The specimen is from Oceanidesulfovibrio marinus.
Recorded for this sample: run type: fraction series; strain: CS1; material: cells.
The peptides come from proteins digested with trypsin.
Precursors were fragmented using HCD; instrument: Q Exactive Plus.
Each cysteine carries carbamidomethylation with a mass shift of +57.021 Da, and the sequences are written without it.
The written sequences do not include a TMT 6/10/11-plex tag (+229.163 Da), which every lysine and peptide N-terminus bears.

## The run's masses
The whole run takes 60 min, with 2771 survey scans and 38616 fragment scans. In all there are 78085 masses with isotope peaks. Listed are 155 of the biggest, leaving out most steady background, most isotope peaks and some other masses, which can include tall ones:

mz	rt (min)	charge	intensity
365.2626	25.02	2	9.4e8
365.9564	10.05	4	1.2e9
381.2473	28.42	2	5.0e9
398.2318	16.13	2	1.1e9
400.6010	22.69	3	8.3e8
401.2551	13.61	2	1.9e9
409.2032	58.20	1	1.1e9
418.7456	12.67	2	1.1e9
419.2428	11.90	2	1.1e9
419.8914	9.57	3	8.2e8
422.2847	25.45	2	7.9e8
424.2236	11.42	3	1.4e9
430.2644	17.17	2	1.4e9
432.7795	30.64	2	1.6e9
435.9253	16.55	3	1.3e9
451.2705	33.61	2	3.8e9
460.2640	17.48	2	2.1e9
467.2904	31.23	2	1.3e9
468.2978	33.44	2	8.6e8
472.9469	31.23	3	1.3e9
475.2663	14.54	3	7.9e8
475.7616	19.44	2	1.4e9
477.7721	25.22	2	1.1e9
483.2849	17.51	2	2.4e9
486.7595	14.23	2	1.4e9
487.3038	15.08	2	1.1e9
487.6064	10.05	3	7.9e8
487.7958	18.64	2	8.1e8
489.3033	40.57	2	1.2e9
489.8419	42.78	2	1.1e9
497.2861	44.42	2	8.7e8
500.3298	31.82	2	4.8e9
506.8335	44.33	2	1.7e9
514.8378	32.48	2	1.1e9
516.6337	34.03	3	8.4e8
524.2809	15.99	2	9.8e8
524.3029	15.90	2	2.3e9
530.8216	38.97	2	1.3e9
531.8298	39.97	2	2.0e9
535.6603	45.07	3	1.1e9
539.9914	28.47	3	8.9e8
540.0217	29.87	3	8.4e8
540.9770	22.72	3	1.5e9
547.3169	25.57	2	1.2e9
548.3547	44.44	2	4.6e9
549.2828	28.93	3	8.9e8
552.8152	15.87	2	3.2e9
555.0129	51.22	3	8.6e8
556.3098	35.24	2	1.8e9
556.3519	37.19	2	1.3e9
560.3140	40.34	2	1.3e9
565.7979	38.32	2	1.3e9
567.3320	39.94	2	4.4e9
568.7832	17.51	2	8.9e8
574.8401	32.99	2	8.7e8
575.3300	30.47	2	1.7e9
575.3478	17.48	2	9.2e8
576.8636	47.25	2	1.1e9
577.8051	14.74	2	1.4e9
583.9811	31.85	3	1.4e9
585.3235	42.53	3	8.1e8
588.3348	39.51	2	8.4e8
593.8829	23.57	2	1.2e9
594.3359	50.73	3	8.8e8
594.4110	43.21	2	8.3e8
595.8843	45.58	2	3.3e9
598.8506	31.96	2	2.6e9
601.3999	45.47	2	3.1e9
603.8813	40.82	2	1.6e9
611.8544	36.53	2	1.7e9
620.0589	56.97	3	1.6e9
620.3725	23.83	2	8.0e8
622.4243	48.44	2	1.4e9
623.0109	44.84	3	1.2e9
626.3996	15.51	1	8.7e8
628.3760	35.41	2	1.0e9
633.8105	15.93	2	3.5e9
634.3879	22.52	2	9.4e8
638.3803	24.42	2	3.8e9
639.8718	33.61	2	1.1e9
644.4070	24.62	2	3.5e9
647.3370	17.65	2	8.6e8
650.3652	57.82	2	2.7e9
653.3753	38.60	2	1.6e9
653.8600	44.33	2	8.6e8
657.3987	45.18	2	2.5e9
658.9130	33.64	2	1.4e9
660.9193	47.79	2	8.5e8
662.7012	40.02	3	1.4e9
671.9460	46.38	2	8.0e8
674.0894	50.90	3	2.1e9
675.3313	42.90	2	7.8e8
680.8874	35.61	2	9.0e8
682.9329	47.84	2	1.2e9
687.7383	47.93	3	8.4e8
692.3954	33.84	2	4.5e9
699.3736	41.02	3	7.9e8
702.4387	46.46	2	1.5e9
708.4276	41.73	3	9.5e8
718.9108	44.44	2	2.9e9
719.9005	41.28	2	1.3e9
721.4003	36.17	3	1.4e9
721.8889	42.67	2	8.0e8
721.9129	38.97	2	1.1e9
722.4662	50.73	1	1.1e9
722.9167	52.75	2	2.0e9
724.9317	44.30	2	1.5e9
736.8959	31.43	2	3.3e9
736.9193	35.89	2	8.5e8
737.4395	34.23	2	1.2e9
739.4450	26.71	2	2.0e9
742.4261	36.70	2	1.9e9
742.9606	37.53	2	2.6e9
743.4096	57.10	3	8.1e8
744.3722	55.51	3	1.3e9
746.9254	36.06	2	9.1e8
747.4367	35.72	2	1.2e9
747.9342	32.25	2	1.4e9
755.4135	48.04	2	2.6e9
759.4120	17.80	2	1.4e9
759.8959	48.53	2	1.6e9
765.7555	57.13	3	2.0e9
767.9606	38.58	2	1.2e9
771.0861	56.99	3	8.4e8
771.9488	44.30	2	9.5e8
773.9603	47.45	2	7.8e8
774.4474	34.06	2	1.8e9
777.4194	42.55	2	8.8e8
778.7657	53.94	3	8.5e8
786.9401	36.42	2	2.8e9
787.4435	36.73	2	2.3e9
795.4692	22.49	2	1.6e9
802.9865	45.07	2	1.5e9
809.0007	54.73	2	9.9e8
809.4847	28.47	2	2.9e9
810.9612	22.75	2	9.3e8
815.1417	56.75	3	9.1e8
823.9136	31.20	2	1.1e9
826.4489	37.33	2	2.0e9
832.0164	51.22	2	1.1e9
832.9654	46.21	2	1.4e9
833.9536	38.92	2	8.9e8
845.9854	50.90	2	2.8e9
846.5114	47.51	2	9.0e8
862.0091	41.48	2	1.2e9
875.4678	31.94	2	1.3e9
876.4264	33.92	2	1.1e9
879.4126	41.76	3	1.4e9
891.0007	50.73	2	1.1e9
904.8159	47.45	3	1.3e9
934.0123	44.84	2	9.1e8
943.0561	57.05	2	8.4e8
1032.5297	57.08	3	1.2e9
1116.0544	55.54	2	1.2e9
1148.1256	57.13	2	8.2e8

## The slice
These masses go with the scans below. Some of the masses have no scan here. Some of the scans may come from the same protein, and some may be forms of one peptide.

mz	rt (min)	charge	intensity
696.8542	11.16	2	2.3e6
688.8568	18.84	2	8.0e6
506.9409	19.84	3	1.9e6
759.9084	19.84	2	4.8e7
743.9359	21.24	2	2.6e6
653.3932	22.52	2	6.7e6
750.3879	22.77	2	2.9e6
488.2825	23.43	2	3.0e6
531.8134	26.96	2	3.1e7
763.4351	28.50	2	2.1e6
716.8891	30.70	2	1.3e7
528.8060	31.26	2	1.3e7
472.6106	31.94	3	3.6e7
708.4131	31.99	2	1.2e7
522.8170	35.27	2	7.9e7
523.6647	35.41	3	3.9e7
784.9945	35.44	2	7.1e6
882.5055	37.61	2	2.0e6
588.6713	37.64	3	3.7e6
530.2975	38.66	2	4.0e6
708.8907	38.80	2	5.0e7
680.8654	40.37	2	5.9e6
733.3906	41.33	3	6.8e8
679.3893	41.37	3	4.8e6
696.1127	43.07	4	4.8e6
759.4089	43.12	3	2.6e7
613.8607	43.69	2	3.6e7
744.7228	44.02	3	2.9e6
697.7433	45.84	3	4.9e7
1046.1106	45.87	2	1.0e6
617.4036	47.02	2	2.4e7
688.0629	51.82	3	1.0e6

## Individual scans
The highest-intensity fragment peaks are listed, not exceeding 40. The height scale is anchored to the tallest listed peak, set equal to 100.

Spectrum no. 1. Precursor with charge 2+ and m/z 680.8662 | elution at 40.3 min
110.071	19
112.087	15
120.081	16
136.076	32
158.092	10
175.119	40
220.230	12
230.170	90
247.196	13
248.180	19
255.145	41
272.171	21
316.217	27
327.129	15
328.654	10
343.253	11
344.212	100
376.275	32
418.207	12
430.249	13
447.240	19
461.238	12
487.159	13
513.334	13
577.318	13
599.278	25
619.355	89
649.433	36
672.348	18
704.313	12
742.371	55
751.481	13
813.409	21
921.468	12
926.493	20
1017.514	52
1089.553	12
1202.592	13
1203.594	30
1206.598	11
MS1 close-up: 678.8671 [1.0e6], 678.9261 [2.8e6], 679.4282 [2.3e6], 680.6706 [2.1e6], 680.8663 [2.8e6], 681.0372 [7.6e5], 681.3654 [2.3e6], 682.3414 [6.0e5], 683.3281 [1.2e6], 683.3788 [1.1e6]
First choice: NPWDAIYPR (99%)
Fragment ions: b1 at 344.212, whole tag at 230.170, y5 at 619.355, b4 at 742.371, y8 at 1017.514, y2-NH3 at 255.145, y1 at 175.119, Imm-Y at 136.076, a1 at 316.217, b5 at 813.409, y2 at 272.171, b6 at 926.493, precursor-NH3++ at 672.348, Imm-R-NH3 at 112.087, b7 at 1089.553, y3-NH3 at 418.207, y1-NH3 at 158.092

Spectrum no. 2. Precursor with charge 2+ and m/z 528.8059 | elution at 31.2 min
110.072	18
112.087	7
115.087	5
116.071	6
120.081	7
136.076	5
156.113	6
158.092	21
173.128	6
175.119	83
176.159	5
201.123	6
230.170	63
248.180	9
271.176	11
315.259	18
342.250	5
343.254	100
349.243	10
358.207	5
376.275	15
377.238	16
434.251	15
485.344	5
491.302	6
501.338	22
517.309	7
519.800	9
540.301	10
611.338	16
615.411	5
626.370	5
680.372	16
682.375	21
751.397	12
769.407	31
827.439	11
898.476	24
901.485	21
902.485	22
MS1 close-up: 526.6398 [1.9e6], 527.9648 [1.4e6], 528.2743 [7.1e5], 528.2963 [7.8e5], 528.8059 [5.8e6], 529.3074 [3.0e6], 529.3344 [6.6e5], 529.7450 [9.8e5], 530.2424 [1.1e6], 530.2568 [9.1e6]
First choice: FYAASLR (99%)
Fragment ions: y1 at 175.119, whole tag at 230.170, b5 at 769.407, b4 at 682.375, y1-NH3 at 158.092, y6 at 680.372, b3 at 611.338, b1 at 377.238, b5-H2O at 751.397, y2-NH3 at 271.176, a1 at 349.243, b2 at 540.301, precursor-H2O++ at 519.800, Imm-R-NH3 at 112.087, y5 at 517.309, Imm-F at 120.081, int. SL at 201.123, int. SL-CO at 173.128, y3-NH3 at 358.207, Imm-Y at 136.076

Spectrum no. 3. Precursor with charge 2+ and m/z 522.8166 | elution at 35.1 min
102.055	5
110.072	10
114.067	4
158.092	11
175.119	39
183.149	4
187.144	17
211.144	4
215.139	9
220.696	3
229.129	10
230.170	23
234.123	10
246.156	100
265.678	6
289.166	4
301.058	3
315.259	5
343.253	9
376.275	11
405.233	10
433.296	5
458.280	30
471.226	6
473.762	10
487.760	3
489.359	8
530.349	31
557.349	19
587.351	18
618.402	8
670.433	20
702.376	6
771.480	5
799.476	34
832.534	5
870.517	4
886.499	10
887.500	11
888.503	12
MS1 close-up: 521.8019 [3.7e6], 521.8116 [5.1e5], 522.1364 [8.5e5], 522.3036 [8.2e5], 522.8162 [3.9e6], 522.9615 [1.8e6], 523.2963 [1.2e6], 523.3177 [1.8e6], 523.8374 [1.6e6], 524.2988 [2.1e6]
First choice: LDVLEAR (99%)
Fragment ions: y2 at 246.156, y1 at 175.119, b5 at 799.476, b2 at 458.280, whole tag at 230.170, b4 at 670.433, b3 at 557.349, y5 at 587.351, y1-NH3 at 158.092, y2-NH3 at 229.129, b1 at 343.253, y6 at 702.376, a5 at 771.480, a1 at 315.259, Imm-E at 102.055, b6 at 870.517

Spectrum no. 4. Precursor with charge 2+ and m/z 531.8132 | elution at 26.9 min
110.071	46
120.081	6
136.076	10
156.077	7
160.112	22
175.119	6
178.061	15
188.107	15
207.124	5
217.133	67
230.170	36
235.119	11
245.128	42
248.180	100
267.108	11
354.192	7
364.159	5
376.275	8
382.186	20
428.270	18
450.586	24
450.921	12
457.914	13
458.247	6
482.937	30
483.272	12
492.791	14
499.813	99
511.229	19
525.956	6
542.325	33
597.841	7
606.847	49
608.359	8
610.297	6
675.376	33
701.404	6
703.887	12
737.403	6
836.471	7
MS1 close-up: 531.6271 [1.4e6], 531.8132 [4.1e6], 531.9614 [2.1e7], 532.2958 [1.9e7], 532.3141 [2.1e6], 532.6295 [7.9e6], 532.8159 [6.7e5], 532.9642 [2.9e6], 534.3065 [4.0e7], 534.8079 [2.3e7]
First choice: no peptide assigned

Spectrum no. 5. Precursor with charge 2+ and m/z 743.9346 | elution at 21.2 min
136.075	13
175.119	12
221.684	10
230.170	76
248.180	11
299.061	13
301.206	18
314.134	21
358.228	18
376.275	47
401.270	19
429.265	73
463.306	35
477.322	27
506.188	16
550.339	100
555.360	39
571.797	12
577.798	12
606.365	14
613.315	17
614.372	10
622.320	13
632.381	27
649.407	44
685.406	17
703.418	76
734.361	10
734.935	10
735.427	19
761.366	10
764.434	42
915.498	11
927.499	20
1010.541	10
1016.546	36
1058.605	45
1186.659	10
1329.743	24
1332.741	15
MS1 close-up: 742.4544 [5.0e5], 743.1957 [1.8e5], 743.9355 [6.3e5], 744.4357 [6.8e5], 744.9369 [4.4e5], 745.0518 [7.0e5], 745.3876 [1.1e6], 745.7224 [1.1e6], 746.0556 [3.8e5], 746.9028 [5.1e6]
First choice: AGAPQNLETK (99%)
Fragment ions: whole tag at 230.170, b3 at 429.265, y1 at 376.275, y7 at 1058.605, y2 at 477.322, a3 at 401.270, precursor-NH3++ at 735.427, b1 at 301.206, b2 at 358.228, y3 at 606.365, b8 at 1010.541, y9 at 1186.659, precursor-H2O++ at 734.935

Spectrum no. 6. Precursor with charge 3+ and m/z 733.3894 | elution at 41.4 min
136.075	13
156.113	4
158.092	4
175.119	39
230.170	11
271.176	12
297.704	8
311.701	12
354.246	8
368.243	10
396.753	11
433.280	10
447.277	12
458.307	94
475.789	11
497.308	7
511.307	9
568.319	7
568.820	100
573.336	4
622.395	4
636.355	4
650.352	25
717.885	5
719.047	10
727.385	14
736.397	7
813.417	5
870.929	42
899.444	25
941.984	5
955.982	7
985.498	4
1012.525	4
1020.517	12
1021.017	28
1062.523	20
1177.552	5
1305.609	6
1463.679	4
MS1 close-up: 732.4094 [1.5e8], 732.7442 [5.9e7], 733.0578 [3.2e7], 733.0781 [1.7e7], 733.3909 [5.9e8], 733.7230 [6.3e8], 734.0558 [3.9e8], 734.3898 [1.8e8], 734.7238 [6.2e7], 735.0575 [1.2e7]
First choice: unassigned

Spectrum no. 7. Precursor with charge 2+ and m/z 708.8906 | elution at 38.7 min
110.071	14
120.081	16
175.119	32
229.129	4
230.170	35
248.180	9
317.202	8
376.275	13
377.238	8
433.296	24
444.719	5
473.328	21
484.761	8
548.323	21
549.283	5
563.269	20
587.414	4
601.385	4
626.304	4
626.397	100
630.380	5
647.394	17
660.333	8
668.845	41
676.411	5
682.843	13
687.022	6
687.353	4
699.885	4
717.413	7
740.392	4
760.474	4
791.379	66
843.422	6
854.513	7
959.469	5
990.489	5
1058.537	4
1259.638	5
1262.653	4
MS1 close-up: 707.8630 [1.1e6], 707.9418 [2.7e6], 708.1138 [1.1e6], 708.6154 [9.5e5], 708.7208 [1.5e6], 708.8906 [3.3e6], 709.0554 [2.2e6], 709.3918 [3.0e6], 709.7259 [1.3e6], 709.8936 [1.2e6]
First choice: SMDLDPAVIAR (99%)
Fragment ions: y6 at 626.397, b5 at 791.379, whole tag at 230.170, y1 at 175.119, b3 at 563.269, b1 at 317.202, y8 at 854.513, b7 at 959.469, precursor-H2O++ at 699.885, y2-NH3 at 229.129, b8 at 1058.537

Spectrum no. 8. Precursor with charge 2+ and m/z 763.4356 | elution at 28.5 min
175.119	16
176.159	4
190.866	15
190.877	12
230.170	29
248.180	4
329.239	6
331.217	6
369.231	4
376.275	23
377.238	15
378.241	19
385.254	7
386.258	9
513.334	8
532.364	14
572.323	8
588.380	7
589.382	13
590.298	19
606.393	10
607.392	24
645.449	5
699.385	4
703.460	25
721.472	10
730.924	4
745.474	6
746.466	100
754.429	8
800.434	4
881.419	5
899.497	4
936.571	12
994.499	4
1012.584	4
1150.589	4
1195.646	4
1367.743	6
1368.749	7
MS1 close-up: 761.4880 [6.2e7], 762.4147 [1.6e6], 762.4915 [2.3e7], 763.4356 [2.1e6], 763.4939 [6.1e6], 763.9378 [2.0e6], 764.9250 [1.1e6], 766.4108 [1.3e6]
First choice: TSGDGYAIGVK (99%)
Fragment ions: whole tag at 230.170, y1 at 376.275, b4 at 590.298, y3 at 532.364, y7 at 936.571, precursor-H2O++ at 754.429, b1 at 331.217, y4 at 645.449, b7 at 881.419, b10 at 1150.589, b8 at 994.499, y10 at 1195.646

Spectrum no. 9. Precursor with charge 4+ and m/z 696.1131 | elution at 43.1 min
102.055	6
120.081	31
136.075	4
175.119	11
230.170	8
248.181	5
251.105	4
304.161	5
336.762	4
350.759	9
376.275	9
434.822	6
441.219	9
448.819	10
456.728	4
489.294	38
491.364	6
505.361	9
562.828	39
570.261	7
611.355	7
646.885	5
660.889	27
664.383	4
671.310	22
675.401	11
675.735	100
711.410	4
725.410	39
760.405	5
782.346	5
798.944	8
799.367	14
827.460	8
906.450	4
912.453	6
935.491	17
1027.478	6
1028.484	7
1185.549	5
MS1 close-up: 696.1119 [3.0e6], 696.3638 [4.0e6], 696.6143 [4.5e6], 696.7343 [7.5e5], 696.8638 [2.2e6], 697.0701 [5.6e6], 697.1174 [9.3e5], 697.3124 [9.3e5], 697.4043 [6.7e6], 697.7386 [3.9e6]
First choice: QKFDFPVEFGTDLQTEHER (99%)
Fragment ions: b5++ at 562.828, b8++ at 725.410, b4++ at 489.294, Imm-F at 120.081, b7++ at 660.889, y5 at 671.310, b12++ at 935.491, y6 at 799.367, y1 at 175.119, y3 at 441.219, whole tag at 230.170, b9++ at 798.944, b10++ at 827.460, y8 isotope at 1028.484, b6++ at 611.355, y4 at 570.261, y8 at 1027.478, y7 at 912.453, Imm-E at 102.055, y10 at 1185.549, y2 at 304.161, y6-NH3 at 782.346, y7++ at 456.728

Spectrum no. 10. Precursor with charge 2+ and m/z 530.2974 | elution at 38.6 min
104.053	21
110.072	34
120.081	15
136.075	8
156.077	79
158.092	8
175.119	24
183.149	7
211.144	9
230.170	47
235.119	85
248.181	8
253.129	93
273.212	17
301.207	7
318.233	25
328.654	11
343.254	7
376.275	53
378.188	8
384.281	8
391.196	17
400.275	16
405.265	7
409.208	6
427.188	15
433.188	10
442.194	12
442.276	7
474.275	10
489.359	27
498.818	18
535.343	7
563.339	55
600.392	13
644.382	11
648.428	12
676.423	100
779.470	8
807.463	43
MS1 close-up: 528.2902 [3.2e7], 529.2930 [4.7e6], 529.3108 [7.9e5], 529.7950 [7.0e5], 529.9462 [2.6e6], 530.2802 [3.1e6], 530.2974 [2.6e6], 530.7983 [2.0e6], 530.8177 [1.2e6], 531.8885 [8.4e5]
First choice: GLYLMPH (95%)
Fragment ions: b4 at 676.423, y2 at 253.129, y2-H2O at 235.119, y1 at 156.077, b3 at 563.339, whole tag at 230.170, b5 at 807.463, Imm-H at 110.072, Imm-M at 104.053, b2 at 400.275, a4 at 648.428, Imm-Y at 136.075, a5 at 779.470, a3 at 535.343

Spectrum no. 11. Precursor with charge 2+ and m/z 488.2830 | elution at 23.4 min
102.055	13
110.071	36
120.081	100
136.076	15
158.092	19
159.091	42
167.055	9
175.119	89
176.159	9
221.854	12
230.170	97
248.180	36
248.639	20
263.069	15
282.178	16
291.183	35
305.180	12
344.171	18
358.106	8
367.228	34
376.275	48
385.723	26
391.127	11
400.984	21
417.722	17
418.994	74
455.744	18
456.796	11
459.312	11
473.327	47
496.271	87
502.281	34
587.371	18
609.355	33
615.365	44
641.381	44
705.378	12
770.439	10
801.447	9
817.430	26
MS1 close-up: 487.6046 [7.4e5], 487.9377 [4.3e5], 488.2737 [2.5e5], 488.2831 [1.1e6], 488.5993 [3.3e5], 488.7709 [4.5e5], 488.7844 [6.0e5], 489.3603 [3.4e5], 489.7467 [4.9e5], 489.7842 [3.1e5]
First choice: GGASIWR (95%)
Fragment ions: whole tag at 230.170, y1 at 175.119, b5 at 615.365, Imm-W at 159.091, b4 at 502.281, y1-NH3 at 158.092, y2-NH3 at 344.171, a5 at 587.371, b6 at 801.447

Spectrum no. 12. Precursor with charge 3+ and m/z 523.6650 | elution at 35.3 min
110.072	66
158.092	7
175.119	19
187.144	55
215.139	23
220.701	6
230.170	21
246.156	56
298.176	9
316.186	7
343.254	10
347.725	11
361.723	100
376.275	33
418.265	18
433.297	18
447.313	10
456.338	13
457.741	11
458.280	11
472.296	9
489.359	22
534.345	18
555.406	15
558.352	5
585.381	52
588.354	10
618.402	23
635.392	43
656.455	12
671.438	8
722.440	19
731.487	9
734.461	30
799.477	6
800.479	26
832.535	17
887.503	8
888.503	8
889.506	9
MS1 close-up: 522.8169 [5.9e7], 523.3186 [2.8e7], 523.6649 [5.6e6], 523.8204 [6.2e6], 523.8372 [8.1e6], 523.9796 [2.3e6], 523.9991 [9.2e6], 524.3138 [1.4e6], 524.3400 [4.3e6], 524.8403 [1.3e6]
First choice: EIIHIVTTGK (95%)
Fragment ions: b4++ at 361.723, Imm-H at 110.072, b3 at 585.381, y4 at 635.392, y1 at 376.275, y5 at 734.461, whole tag at 230.170, b4 at 722.440, b5++ at 418.265, y2 at 433.297, y3 at 534.345, b9-H2O++ at 588.354, b2 at 472.296

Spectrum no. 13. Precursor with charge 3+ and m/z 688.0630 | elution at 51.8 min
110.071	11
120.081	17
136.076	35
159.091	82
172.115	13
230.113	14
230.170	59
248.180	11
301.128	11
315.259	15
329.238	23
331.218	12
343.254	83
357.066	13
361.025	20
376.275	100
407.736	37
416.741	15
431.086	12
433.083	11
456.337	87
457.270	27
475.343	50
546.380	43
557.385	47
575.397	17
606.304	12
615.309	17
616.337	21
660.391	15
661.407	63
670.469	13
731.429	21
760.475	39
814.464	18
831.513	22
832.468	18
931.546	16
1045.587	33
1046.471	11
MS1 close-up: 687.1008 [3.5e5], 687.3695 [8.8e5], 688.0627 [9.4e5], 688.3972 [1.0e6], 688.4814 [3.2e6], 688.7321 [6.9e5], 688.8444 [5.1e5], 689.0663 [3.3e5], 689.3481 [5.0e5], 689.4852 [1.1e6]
First choice: VPAYATVNWAVDAVK (99%)
Fragment ions: y1 at 376.275, Imm-W at 159.091, y4 at 661.407, whole tag at 230.170, y2 at 475.343, y3 at 546.380, y5 at 760.475, Imm-Y at 136.076, b8 at 1045.587, b1 at 329.238, y6 at 831.513, b5 at 731.429, b6 at 832.468, b6-H2O at 814.464, b7 at 931.546, b4 at 660.391, int. NW at 301.128

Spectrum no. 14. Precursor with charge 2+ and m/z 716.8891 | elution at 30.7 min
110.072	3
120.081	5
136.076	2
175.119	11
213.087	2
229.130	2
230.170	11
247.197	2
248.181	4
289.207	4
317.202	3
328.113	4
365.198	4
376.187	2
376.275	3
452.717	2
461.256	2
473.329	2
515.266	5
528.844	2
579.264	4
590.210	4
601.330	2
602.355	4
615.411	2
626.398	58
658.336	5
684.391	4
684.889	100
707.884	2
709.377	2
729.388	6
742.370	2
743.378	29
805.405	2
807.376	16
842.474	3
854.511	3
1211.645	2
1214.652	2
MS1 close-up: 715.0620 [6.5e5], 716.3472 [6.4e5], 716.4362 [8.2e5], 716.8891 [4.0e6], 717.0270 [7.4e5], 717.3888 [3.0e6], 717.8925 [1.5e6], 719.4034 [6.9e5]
Relative to scan 7, this peptide measures about 16.00 Da heavier. Recurring here: that scan's b1, y1, y6 and y8. Shifted by that mass: scan 7's b3 to 579.264, b5 to 807.376.
First choice: SM(+15.99)DLDPAVIAR (90%)
Fragment ions: precursor-CH4SO++ at 684.889, y6 at 626.398, b5-CH4SO at 743.378, b5 at 807.376, y1 at 175.119, whole tag at 230.170, b3-CH4SO at 515.266, a1 at 289.207, b3 at 579.264, y8 at 854.511, b1 at 317.202, y2-NH3 at 229.130, precursor-H2O++ at 707.884

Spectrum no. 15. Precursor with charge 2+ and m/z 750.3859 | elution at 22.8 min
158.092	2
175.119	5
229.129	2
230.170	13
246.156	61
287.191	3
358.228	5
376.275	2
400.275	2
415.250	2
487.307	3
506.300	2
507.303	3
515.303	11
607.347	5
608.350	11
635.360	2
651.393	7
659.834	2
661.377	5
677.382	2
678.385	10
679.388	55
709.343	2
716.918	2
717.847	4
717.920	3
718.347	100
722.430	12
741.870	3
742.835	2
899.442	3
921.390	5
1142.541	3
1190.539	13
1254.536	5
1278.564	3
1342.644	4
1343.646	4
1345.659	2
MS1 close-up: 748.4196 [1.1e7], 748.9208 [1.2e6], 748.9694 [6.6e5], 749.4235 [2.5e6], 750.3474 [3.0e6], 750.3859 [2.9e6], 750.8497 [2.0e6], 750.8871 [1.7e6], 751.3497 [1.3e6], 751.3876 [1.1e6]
First choice: no reliable match

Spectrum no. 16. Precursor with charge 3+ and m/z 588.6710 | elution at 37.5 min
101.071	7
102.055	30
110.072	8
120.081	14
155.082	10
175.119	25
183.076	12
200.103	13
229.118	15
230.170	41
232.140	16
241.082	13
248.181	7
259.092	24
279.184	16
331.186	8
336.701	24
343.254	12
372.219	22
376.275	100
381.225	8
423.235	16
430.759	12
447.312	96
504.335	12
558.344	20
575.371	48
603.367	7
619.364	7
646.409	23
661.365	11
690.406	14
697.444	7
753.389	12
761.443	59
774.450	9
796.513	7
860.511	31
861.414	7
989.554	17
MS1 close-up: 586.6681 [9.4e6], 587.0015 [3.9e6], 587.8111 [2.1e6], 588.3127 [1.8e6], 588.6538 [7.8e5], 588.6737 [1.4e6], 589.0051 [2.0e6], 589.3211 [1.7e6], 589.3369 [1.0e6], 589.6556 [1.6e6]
First choice: IM(+15.99)LSAVEEAQAK (99%)
Fragment ions: y1 at 376.275, y2 at 447.312, b5 at 761.443, y3 at 575.371, whole tag at 230.170, b6 at 860.511, Imm-E at 102.055, int. EE at 259.092, y4 at 646.409, y3-NH3 at 558.344, b7 at 989.554, int. VE at 229.118, b4 at 690.406, int. AQ at 200.103, int. EE-H2O at 241.082, b1 at 343.254, b6-CH4SO at 796.513, Imm-Q at 101.071, b5-CH4SO at 697.444

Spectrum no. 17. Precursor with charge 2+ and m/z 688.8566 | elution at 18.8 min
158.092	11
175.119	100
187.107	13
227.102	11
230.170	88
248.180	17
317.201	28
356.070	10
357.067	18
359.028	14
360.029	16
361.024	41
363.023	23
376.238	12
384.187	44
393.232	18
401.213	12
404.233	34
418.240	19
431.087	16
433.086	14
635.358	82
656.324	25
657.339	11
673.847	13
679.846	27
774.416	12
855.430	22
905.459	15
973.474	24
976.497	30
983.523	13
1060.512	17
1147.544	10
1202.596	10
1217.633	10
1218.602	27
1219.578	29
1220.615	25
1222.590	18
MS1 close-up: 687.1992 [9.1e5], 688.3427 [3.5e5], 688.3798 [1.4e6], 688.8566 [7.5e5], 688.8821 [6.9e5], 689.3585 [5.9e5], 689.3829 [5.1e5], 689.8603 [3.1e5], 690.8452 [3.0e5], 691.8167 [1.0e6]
First choice: SSPVSSMAPER (99%)
Fragment ions: y1 at 175.119, whole tag at 230.170, y3-NH3 at 384.187, b2 at 404.233, b8 at 976.497, b1 at 317.201, precursor-H2O++ at 679.846, y9 at 973.474, y10 at 1060.512, b7 at 905.459, y3 at 401.213, b6 at 774.416, a2 at 376.238, y1-NH3 at 158.092, b10 at 1202.596

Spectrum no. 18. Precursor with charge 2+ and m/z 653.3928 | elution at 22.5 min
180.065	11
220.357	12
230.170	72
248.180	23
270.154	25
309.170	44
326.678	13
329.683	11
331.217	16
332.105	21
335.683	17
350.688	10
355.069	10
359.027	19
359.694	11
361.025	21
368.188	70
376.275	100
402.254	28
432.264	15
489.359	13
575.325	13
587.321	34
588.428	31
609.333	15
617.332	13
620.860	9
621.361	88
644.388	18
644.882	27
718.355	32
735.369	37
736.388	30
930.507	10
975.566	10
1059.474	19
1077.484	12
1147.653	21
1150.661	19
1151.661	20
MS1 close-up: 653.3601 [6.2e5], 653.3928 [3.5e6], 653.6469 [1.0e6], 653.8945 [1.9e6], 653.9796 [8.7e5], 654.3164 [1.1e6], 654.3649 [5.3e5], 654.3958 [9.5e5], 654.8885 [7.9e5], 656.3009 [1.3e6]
First choice: TANSDVLK (99%)
Fragment ions: y1 at 376.275, whole tag at 230.170, b5 at 718.355, y3 at 588.428, b2 at 402.254, precursor-NH3++ at 644.882, precursor-H2O++ at 644.388, b1 at 331.217, y2 at 489.359, y7 at 975.566, b7 at 930.507

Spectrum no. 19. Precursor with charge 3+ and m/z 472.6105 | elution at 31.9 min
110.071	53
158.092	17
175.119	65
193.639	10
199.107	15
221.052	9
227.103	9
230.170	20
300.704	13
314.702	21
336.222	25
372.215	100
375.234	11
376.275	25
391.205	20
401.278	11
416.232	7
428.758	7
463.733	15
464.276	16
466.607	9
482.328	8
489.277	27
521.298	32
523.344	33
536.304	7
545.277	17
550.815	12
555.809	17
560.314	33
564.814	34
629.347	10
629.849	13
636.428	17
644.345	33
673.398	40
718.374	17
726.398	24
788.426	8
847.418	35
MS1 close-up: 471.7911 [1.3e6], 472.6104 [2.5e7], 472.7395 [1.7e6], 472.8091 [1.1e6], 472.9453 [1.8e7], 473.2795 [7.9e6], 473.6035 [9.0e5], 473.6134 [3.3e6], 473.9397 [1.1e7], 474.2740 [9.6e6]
First choice: RLEDLANSLR (99%)
Fragment ions: b4++ at 372.215, y1 at 175.119, y6 at 673.398, b8++ at 564.814, y5 at 560.314, b7++ at 521.298, y4 at 489.277, b4-NH3 at 726.398, b3++ at 314.702, whole tag at 230.170, y1-NH3 at 158.092, b8-H2O++ at 555.809, b6++ at 464.276, y3 at 375.234, b1++ at 193.639, precursor-H2O+++ at 466.607, b2-NH3 at 482.328, y7 at 788.426, b5++ at 428.758

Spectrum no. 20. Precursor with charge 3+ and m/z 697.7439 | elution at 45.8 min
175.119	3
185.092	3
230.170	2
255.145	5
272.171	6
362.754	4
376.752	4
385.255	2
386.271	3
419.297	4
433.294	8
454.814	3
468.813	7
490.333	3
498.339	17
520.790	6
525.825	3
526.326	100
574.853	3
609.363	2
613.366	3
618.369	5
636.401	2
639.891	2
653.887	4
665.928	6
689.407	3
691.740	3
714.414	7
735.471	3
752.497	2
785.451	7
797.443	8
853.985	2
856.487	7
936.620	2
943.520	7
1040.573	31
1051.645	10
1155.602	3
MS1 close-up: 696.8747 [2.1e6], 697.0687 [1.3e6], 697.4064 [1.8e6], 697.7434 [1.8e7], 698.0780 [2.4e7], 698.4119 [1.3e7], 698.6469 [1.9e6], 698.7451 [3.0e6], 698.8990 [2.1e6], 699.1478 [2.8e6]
First choice: RPGLVLADPSAATDLLPR (99%)
Fragment ions: b8++ at 526.326, y10 at 1040.573, y4 at 498.339, b8 at 1051.645, b14++ at 797.443, b6++ at 433.294, y7 at 785.451, b7++ at 468.813, y6 at 714.414, y8 at 856.487, y9 at 943.520, y10++ at 520.790, y2 at 272.171, y2-NH3 at 255.145, b10++ at 618.369, b5++ at 376.752, b11++ at 653.887, y5 at 613.366, b5-NH3 at 735.471, int. PS at 185.092, precursor-H2O+++ at 691.740, y1 at 175.119, y11 at 1155.602, b1 at 386.271, b9++ at 574.853, b12++ at 689.407, y3 at 385.255, b7 at 936.620, whole tag at 230.170, b15++ at 853.985, b10-H2O++ at 609.363, b5 at 752.497, b4-NH3 at 636.401

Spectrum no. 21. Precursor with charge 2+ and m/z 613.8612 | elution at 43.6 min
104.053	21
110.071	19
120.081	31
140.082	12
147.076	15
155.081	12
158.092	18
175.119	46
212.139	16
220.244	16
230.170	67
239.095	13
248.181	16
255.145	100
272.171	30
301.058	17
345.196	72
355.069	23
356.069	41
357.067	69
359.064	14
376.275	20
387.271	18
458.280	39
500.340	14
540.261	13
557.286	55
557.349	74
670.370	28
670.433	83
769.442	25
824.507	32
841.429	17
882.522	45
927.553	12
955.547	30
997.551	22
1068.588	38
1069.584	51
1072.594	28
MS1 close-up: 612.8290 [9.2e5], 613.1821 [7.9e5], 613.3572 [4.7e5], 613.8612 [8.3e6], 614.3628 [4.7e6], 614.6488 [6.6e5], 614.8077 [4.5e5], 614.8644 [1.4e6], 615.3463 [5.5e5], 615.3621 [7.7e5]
First choice: DLVLPGMPR (99%)
Fragment ions: y2-NH3 at 255.145, b4 at 670.433, b3 at 557.349, b1 at 345.196, whole tag at 230.170, y5 at 557.286, y1 at 175.119, y8 at 882.522, b2 at 458.280, b6 at 824.507, b7 at 955.547, y2 at 272.171, y6 at 670.370, y7 at 769.442, Imm-M at 104.053, y1-NH3 at 158.092, y5-NH3 at 540.261, int. PG at 155.081, a7 at 927.553

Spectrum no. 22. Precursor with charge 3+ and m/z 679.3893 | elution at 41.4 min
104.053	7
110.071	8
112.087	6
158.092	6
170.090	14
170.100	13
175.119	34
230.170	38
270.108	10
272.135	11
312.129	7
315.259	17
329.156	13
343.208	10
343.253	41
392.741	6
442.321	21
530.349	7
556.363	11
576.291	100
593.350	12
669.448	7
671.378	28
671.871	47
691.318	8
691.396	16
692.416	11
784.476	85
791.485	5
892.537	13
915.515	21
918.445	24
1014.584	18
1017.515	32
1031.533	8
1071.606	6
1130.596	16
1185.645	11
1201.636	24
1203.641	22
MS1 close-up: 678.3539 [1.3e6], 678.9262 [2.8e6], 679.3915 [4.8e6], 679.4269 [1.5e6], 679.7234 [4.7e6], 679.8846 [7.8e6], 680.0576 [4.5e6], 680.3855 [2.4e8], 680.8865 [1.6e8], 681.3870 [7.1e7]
First choice: YLANPDGAITVVHIPAR (95%)
Fragment ions: whole tag at 230.170, y1 at 175.119, b4 at 691.396, y8 at 892.537, y5 at 593.350, y6 at 692.416, y3 at 343.208, b8 at 1031.533, Imm-H at 110.071, y1-NH3 at 158.092, Imm-R-NH3 at 112.087, y7 at 791.485
Probably mixed in: LVNLDMVGNR, charge 2, m/z 680.39; its peaks: b2 at 442.321, b3 at 556.363, y5 at 576.291, b4 at 669.448, y6 at 691.318, b5 at 784.476, b6 at 915.515, y8 at 918.445, b7 at 1014.584, y9 at 1017.515, b8 at 1071.606, b9 at 1185.645

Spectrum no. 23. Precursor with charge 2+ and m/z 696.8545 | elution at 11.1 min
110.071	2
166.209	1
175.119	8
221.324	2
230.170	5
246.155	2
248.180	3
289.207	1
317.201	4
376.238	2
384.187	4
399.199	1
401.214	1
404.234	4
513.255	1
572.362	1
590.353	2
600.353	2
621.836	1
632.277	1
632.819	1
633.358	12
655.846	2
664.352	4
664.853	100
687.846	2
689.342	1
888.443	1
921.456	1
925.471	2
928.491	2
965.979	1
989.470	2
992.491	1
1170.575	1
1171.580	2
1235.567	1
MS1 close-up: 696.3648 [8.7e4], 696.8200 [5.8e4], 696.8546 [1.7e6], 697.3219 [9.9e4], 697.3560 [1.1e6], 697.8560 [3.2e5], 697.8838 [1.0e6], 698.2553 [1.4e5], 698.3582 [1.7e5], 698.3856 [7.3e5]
Relative to scan 17, the neutral mass is about 16.00 Da heavier. The peaks in common include that scan's b1, b2, y1 and y3. Moved by the same mass: scan 17's b7 to 921.456, b8 to 992.491, y9 to 989.470.
First choice: SSPVSSM(+15.99)APER (99%)
Fragment ions: precursor-CH4SO++ at 664.853, y1 at 175.119, whole tag at 230.170, b2 at 404.234, y3-NH3 at 384.187, b1 at 317.201, precursor-H2O++ at 687.846, a2 at 376.238, b4 at 600.353, y9-CH4SO at 925.471, b8-CH4SO at 928.491, y9 at 989.470, y3 at 401.214, a4 at 572.362, b7 at 921.456, b8 at 992.491, a1 at 289.207

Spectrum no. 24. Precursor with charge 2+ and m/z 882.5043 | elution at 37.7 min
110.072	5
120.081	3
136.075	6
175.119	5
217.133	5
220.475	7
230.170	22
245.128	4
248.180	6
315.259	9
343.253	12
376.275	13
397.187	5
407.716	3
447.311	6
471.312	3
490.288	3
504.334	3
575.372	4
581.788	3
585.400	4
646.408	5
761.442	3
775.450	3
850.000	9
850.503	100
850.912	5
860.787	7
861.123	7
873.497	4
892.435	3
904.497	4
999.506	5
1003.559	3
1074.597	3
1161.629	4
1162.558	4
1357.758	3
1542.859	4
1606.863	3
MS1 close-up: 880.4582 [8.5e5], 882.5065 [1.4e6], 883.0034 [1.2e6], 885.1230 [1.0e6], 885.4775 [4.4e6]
Same neutral mass as scan 16, in a different charge state and at about the same time. Recurring here: that scan's b1, b5, y1, y2, y3 and y4.
First choice: IM(+15.99)LSAVEEAQAK (99%)
Fragment ions: precursor-CH4SO++ at 850.503, whole tag at 230.170, y1 at 376.275, b1 at 343.253, a1 at 315.259, y2 at 447.311, y4 at 646.408, y6 at 904.497, y9 at 1161.629, y3 at 575.372, precursor-H2O++ at 873.497, b2 at 490.288, y5 at 775.450, y11-CH4SO at 1357.758, y7 at 1003.559, y8 at 1074.597, b5 at 761.442

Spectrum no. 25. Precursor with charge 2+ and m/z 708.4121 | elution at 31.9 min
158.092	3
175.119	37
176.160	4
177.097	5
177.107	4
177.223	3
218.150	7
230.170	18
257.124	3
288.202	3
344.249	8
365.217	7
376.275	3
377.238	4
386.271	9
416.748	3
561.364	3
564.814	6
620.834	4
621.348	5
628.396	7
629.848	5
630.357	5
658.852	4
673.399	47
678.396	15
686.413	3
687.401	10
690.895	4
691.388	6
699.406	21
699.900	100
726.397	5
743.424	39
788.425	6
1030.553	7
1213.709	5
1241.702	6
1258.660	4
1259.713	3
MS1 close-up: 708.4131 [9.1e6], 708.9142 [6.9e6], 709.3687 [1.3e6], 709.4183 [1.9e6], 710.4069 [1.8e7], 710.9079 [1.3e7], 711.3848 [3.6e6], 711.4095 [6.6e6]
Same neutral mass as scan 19, at another charge and at about the same time. Shared peaks include that scan's b8++, y1, y6 and y7.
First choice: RLEDLANSLR (99%)
Fragment ions: precursor-NH3++ at 699.900, y6 at 673.399, b4 at 743.424, y1 at 175.119, precursor-H2O++ at 699.406, whole tag at 230.170, b1 at 386.271, y9 at 1030.553, b3 at 628.396, b8++ at 564.814, b9 at 1241.702, y7 at 788.425, b4-NH3 at 726.397, a9 at 1213.709, y1-NH3 at 158.092, y2 at 288.202

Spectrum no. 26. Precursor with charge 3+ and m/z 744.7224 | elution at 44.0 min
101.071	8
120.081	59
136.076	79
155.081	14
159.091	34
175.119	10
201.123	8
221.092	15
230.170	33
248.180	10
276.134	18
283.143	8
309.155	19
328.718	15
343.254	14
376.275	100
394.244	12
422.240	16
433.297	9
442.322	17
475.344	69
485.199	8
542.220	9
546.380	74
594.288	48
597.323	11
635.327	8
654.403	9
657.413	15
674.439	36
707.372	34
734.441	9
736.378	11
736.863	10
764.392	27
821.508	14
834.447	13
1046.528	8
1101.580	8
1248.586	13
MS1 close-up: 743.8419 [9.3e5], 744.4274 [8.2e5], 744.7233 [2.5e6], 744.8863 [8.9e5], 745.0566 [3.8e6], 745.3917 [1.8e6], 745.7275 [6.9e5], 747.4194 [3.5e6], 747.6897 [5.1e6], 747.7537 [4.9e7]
First choice: unassigned

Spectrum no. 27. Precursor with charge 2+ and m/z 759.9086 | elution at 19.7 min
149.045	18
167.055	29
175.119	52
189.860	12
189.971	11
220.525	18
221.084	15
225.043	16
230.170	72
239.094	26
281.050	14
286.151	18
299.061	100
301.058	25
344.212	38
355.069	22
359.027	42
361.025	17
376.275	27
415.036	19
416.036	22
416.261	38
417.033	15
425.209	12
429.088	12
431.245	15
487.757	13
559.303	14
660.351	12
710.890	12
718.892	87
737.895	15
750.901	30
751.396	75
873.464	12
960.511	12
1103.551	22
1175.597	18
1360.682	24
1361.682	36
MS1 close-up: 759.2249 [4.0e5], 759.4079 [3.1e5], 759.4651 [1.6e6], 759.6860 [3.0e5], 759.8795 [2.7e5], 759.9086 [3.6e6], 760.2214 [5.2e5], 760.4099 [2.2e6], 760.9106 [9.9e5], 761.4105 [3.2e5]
First choice: NSQSLNTELGAR (99%)
Fragment ions: precursor-NH3++ at 751.396, whole tag at 230.170, y1 at 175.119, y4 at 416.261, b1 at 344.212, precursor-H2O++ at 750.901, b8 at 1103.551, y11 at 1175.597, y3-NH3 at 286.151, b2 at 431.245, b3 at 559.303, y9 at 960.511, b6 at 873.464

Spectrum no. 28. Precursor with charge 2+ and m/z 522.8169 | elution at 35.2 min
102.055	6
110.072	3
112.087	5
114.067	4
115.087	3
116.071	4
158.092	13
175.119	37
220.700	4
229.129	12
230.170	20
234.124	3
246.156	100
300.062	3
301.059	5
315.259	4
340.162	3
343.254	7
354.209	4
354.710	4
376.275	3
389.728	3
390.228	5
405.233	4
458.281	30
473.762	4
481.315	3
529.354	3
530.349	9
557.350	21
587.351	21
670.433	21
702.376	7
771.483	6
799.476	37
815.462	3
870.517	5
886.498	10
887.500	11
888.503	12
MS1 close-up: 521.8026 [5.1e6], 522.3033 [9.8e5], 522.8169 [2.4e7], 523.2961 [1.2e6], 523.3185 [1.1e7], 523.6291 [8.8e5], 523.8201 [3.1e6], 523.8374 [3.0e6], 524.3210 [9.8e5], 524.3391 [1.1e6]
Same precursor as scan 3 and at about the same time. Shared peaks include that scan's b3, b4, b5, b6, y1, y2, y5 and y6.
First choice: LDVLEAR (99%)
Fragment ions: y2 at 246.156, y1 at 175.119, b5 at 799.476, b2 at 458.281, b4 at 670.433, y5 at 587.351, b3 at 557.350, whole tag at 230.170, y1-NH3 at 158.092, y2-NH3 at 229.129, b1 at 343.254, y6 at 702.376, a5 at 771.483, Imm-E at 102.055, b6 at 870.517, Imm-R-NH3 at 112.087, a1 at 315.259, a3 at 529.354

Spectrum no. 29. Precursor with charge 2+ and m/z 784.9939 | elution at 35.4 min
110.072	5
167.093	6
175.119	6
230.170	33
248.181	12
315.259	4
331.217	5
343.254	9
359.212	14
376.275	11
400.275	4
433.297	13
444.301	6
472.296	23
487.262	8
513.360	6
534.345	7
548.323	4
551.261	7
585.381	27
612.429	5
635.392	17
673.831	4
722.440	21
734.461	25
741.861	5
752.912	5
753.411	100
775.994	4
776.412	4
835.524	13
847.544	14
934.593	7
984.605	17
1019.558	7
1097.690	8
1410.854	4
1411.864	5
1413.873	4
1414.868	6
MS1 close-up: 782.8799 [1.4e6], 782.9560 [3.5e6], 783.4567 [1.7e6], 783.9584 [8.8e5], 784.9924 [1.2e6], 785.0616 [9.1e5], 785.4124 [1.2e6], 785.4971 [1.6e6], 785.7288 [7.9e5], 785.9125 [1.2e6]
Same neutral mass as scan 12, at another charge and at about the same time. Recurring here: that scan's b2, b3, b4, y1, y2, y3, y4 and y5.
First choice: EIIHIVTTGK (99%)
Fragment ions: whole tag at 230.170, b3 at 585.381, y5 at 734.461, b2 at 472.296, b4 at 722.440, y7 at 984.605, y4 at 635.392, b1 at 359.212, y6 at 847.544, y2 at 433.297, b5 at 835.524, y1 at 376.275, y8 at 1097.690, y3 at 534.345, b6 at 934.593, a2 at 444.301, Imm-H at 110.072, a1 at 331.217, precursor-H2O++ at 775.994

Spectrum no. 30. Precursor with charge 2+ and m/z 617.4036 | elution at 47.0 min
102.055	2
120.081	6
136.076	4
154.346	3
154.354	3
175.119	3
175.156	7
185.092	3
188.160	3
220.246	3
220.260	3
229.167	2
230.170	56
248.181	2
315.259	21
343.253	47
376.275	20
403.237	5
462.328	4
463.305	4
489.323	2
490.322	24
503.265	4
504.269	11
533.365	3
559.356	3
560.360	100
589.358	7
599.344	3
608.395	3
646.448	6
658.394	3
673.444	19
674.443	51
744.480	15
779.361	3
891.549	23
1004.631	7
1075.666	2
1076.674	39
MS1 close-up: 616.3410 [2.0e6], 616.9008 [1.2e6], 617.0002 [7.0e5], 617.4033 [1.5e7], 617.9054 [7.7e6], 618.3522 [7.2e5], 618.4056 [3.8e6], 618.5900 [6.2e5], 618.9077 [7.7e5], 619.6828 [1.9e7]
First choice: LFALPSK (99%)
Fragment ions: y3 at 560.360, whole tag at 230.170, b4 at 674.443, b1 at 343.253, b2 at 490.322, y6 at 891.549, a1 at 315.259, y1 at 376.275, y4 at 673.444, y5 at 744.480, Imm-F at 120.081, a4 at 646.448, y2 at 463.305, a2 at 462.328, a3 at 533.365, precursor-H2O++ at 608.395, int. PS at 185.092

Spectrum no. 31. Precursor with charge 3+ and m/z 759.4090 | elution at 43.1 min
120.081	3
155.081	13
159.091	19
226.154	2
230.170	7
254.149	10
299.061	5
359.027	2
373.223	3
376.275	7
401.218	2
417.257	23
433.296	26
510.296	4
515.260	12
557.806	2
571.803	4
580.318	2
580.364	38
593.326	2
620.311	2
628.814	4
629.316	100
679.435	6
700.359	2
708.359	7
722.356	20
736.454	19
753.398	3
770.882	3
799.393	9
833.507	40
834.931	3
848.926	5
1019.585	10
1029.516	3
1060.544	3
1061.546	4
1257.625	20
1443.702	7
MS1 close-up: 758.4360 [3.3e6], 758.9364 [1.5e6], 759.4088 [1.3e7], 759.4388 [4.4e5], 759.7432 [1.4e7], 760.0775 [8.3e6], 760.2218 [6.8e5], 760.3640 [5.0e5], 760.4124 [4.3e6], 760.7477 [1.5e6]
First choice: EREQAGEIDWPGVFGK (99%)
Fragment ions: b9++ at 629.316, y6 at 833.507, y3 at 580.364, y2 at 433.296, y6++ at 417.257, b9 at 1257.625, b10++ at 722.356, Imm-W at 159.091, y5 at 736.454, int. PG at 155.081, b7++ at 515.260, y7 at 1019.585, int. PGV at 254.149, b12++ at 799.393, whole tag at 230.170, y1 at 376.275, b10 at 1443.702, y4 at 679.435, b13++ at 848.926, y7++ at 510.296, b8++ at 571.803, b7 at 1029.516, b11++ at 770.882, Imm-F at 120.081, precursor-H2O+++ at 753.398, b9-H2O++ at 620.311, int. PGVF at 401.218

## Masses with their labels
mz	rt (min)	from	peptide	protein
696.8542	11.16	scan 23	SSPVSSM(+15.99)APER	PLP-dependent aminotransferase family protein (A0A6P1ZC54)
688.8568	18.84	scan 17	SSPVSSMAPER	PLP-dependent aminotransferase family protein (A0A6P1ZC54)
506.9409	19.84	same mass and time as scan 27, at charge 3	NSQSLNTELGAR	Autotransporter domain-containing protein (A0ABX6NLI6)
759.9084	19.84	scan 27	NSQSLNTELGAR	Autotransporter domain-containing protein (A0ABX6NLI6)
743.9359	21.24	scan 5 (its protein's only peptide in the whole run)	AGAPQNLETK	Sodium:proton antiporter (A0A6P1ZIR1) (rests on one peptide)
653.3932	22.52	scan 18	TANSDVLK	Fmu (Sun) domain-containing protein (A0ABX6NHC5)
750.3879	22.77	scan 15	not assigned	-
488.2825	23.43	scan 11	GGASIWR	3-phosphoshikimate 1-carboxyvinyltransferase (A0ABX6NGL2)
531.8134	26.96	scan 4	not assigned	-
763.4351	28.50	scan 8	TSGDGYAIGVK	3-phosphoshikimate 1-carboxyvinyltransferase (A0ABX6NGL2)
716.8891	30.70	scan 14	SM(+15.99)DLDPAVIAR	HDOD domain-containing protein (A0ABX6NJA6)
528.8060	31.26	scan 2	FYAASLR	Fmu (Sun) domain-containing protein (A0ABX6NHC5)
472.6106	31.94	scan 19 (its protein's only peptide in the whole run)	RLEDLANSLR	DUF2333 domain-containing protein (A0A6P1ZJL6) (rests on one peptide)
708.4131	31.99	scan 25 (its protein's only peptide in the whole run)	RLEDLANSLR	DUF2333 domain-containing protein (A0A6P1ZJL6) (rests on one peptide)
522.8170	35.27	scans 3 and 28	LDVLEAR	asnS
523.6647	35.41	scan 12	EIIHIVTTGK	HDOD domain-containing protein (A0ABX6NJA6)
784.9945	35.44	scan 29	EIIHIVTTGK	HDOD domain-containing protein (A0ABX6NJA6)
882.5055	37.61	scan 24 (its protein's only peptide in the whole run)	IM(+15.99)LSAVEEAQAK	Tripartite ATP-independent transporter solute receptor, DctP family (A0ABX6NGK5) (rests on one peptide)
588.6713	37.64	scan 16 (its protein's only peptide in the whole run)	IM(+15.99)LSAVEEAQAK	Tripartite ATP-independent transporter solute receptor, DctP family (A0ABX6NGK5) (rests on one peptide)
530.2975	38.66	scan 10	GLYLMPH	PLP-dependent aminotransferase family protein (A0A6P1ZC54)
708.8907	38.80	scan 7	SMDLDPAVIAR	HDOD domain-containing protein (A0ABX6NJA6)
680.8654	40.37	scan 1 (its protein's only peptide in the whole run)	NPWDAIYPR	corA (rests on one peptide)
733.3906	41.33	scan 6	not assigned	-
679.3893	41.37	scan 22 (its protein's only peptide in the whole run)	YLANPDGAITVVHIPAR	Acylneuraminate cytidylyltransferase family protein (A0A6P1ZFX3) (rests on one peptide)
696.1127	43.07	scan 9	QKFDFPVEFGTDLQTEHER	asnS
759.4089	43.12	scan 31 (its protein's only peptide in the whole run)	EREQAGEIDWPGVFGK	DUF169 domain-containing protein (A0A6P1ZJ98) (rests on one peptide)
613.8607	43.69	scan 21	DLVLPGMPR	Autotransporter domain-containing protein (A0ABX6NLI6)
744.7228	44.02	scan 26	not assigned	-
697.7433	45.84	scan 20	RPGLVLADPSAATDLLPR	3-phosphoshikimate 1-carboxyvinyltransferase (A0ABX6NGL2)
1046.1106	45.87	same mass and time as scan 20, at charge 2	RPGLVLADPSAATDLLPR	3-phosphoshikimate 1-carboxyvinyltransferase (A0ABX6NGL2)
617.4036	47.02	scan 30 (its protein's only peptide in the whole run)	LFALPSK	Probable membrane transporter protein (A0A6P1ZB08) (rests on one peptide)
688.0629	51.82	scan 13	VPAYATVNWAVDAVK	Fmu (Sun) domain-containing protein (A0ABX6NHC5)

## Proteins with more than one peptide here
- Scans 2, 13 and 18: 3 peptides of Fmu (Sun) domain-containing protein (E8L03_14360, A0ABX6NHC5). These scans cover residues 109-123, 436-443 and 446-452 of its 455 residues.
- Scans 3, 9 and 28: 2 peptides of Asparagine--tRNA ligase (asnS, A0A6P1ZBL7). These scans cover residues 318-336 and 396-402 of its 462 residues.
- Scans 7, 12, 14 and 29: 2 peptides of HDOD domain-containing protein (E8L03_18170, A0ABX6NJA6). These scans cover residues 153-162 and 388-398 of its 420 residues.
- Scans 8, 11 and 20: 3 peptides of 3-phosphoshikimate 1-carboxyvinyltransferase (E8L03_09665, A0ABX6NGL2). These scans cover residues 81-87, 323-333 and 503-520 of its 562 residues.
- Scans 10, 17 and 23: 2 peptides of PLP-dependent aminotransferase family protein (DQK91_17425, A0A6P1ZC54). These scans cover residues 233-239 and 281-291 of its 454 residues.
- Scans 21 and 27: 2 peptides of Autotransporter domain-containing protein (E8L03_19150, A0ABX6NLI6). These scans cover residues 1141-1149 and 1209-1220 of its 1317 residues.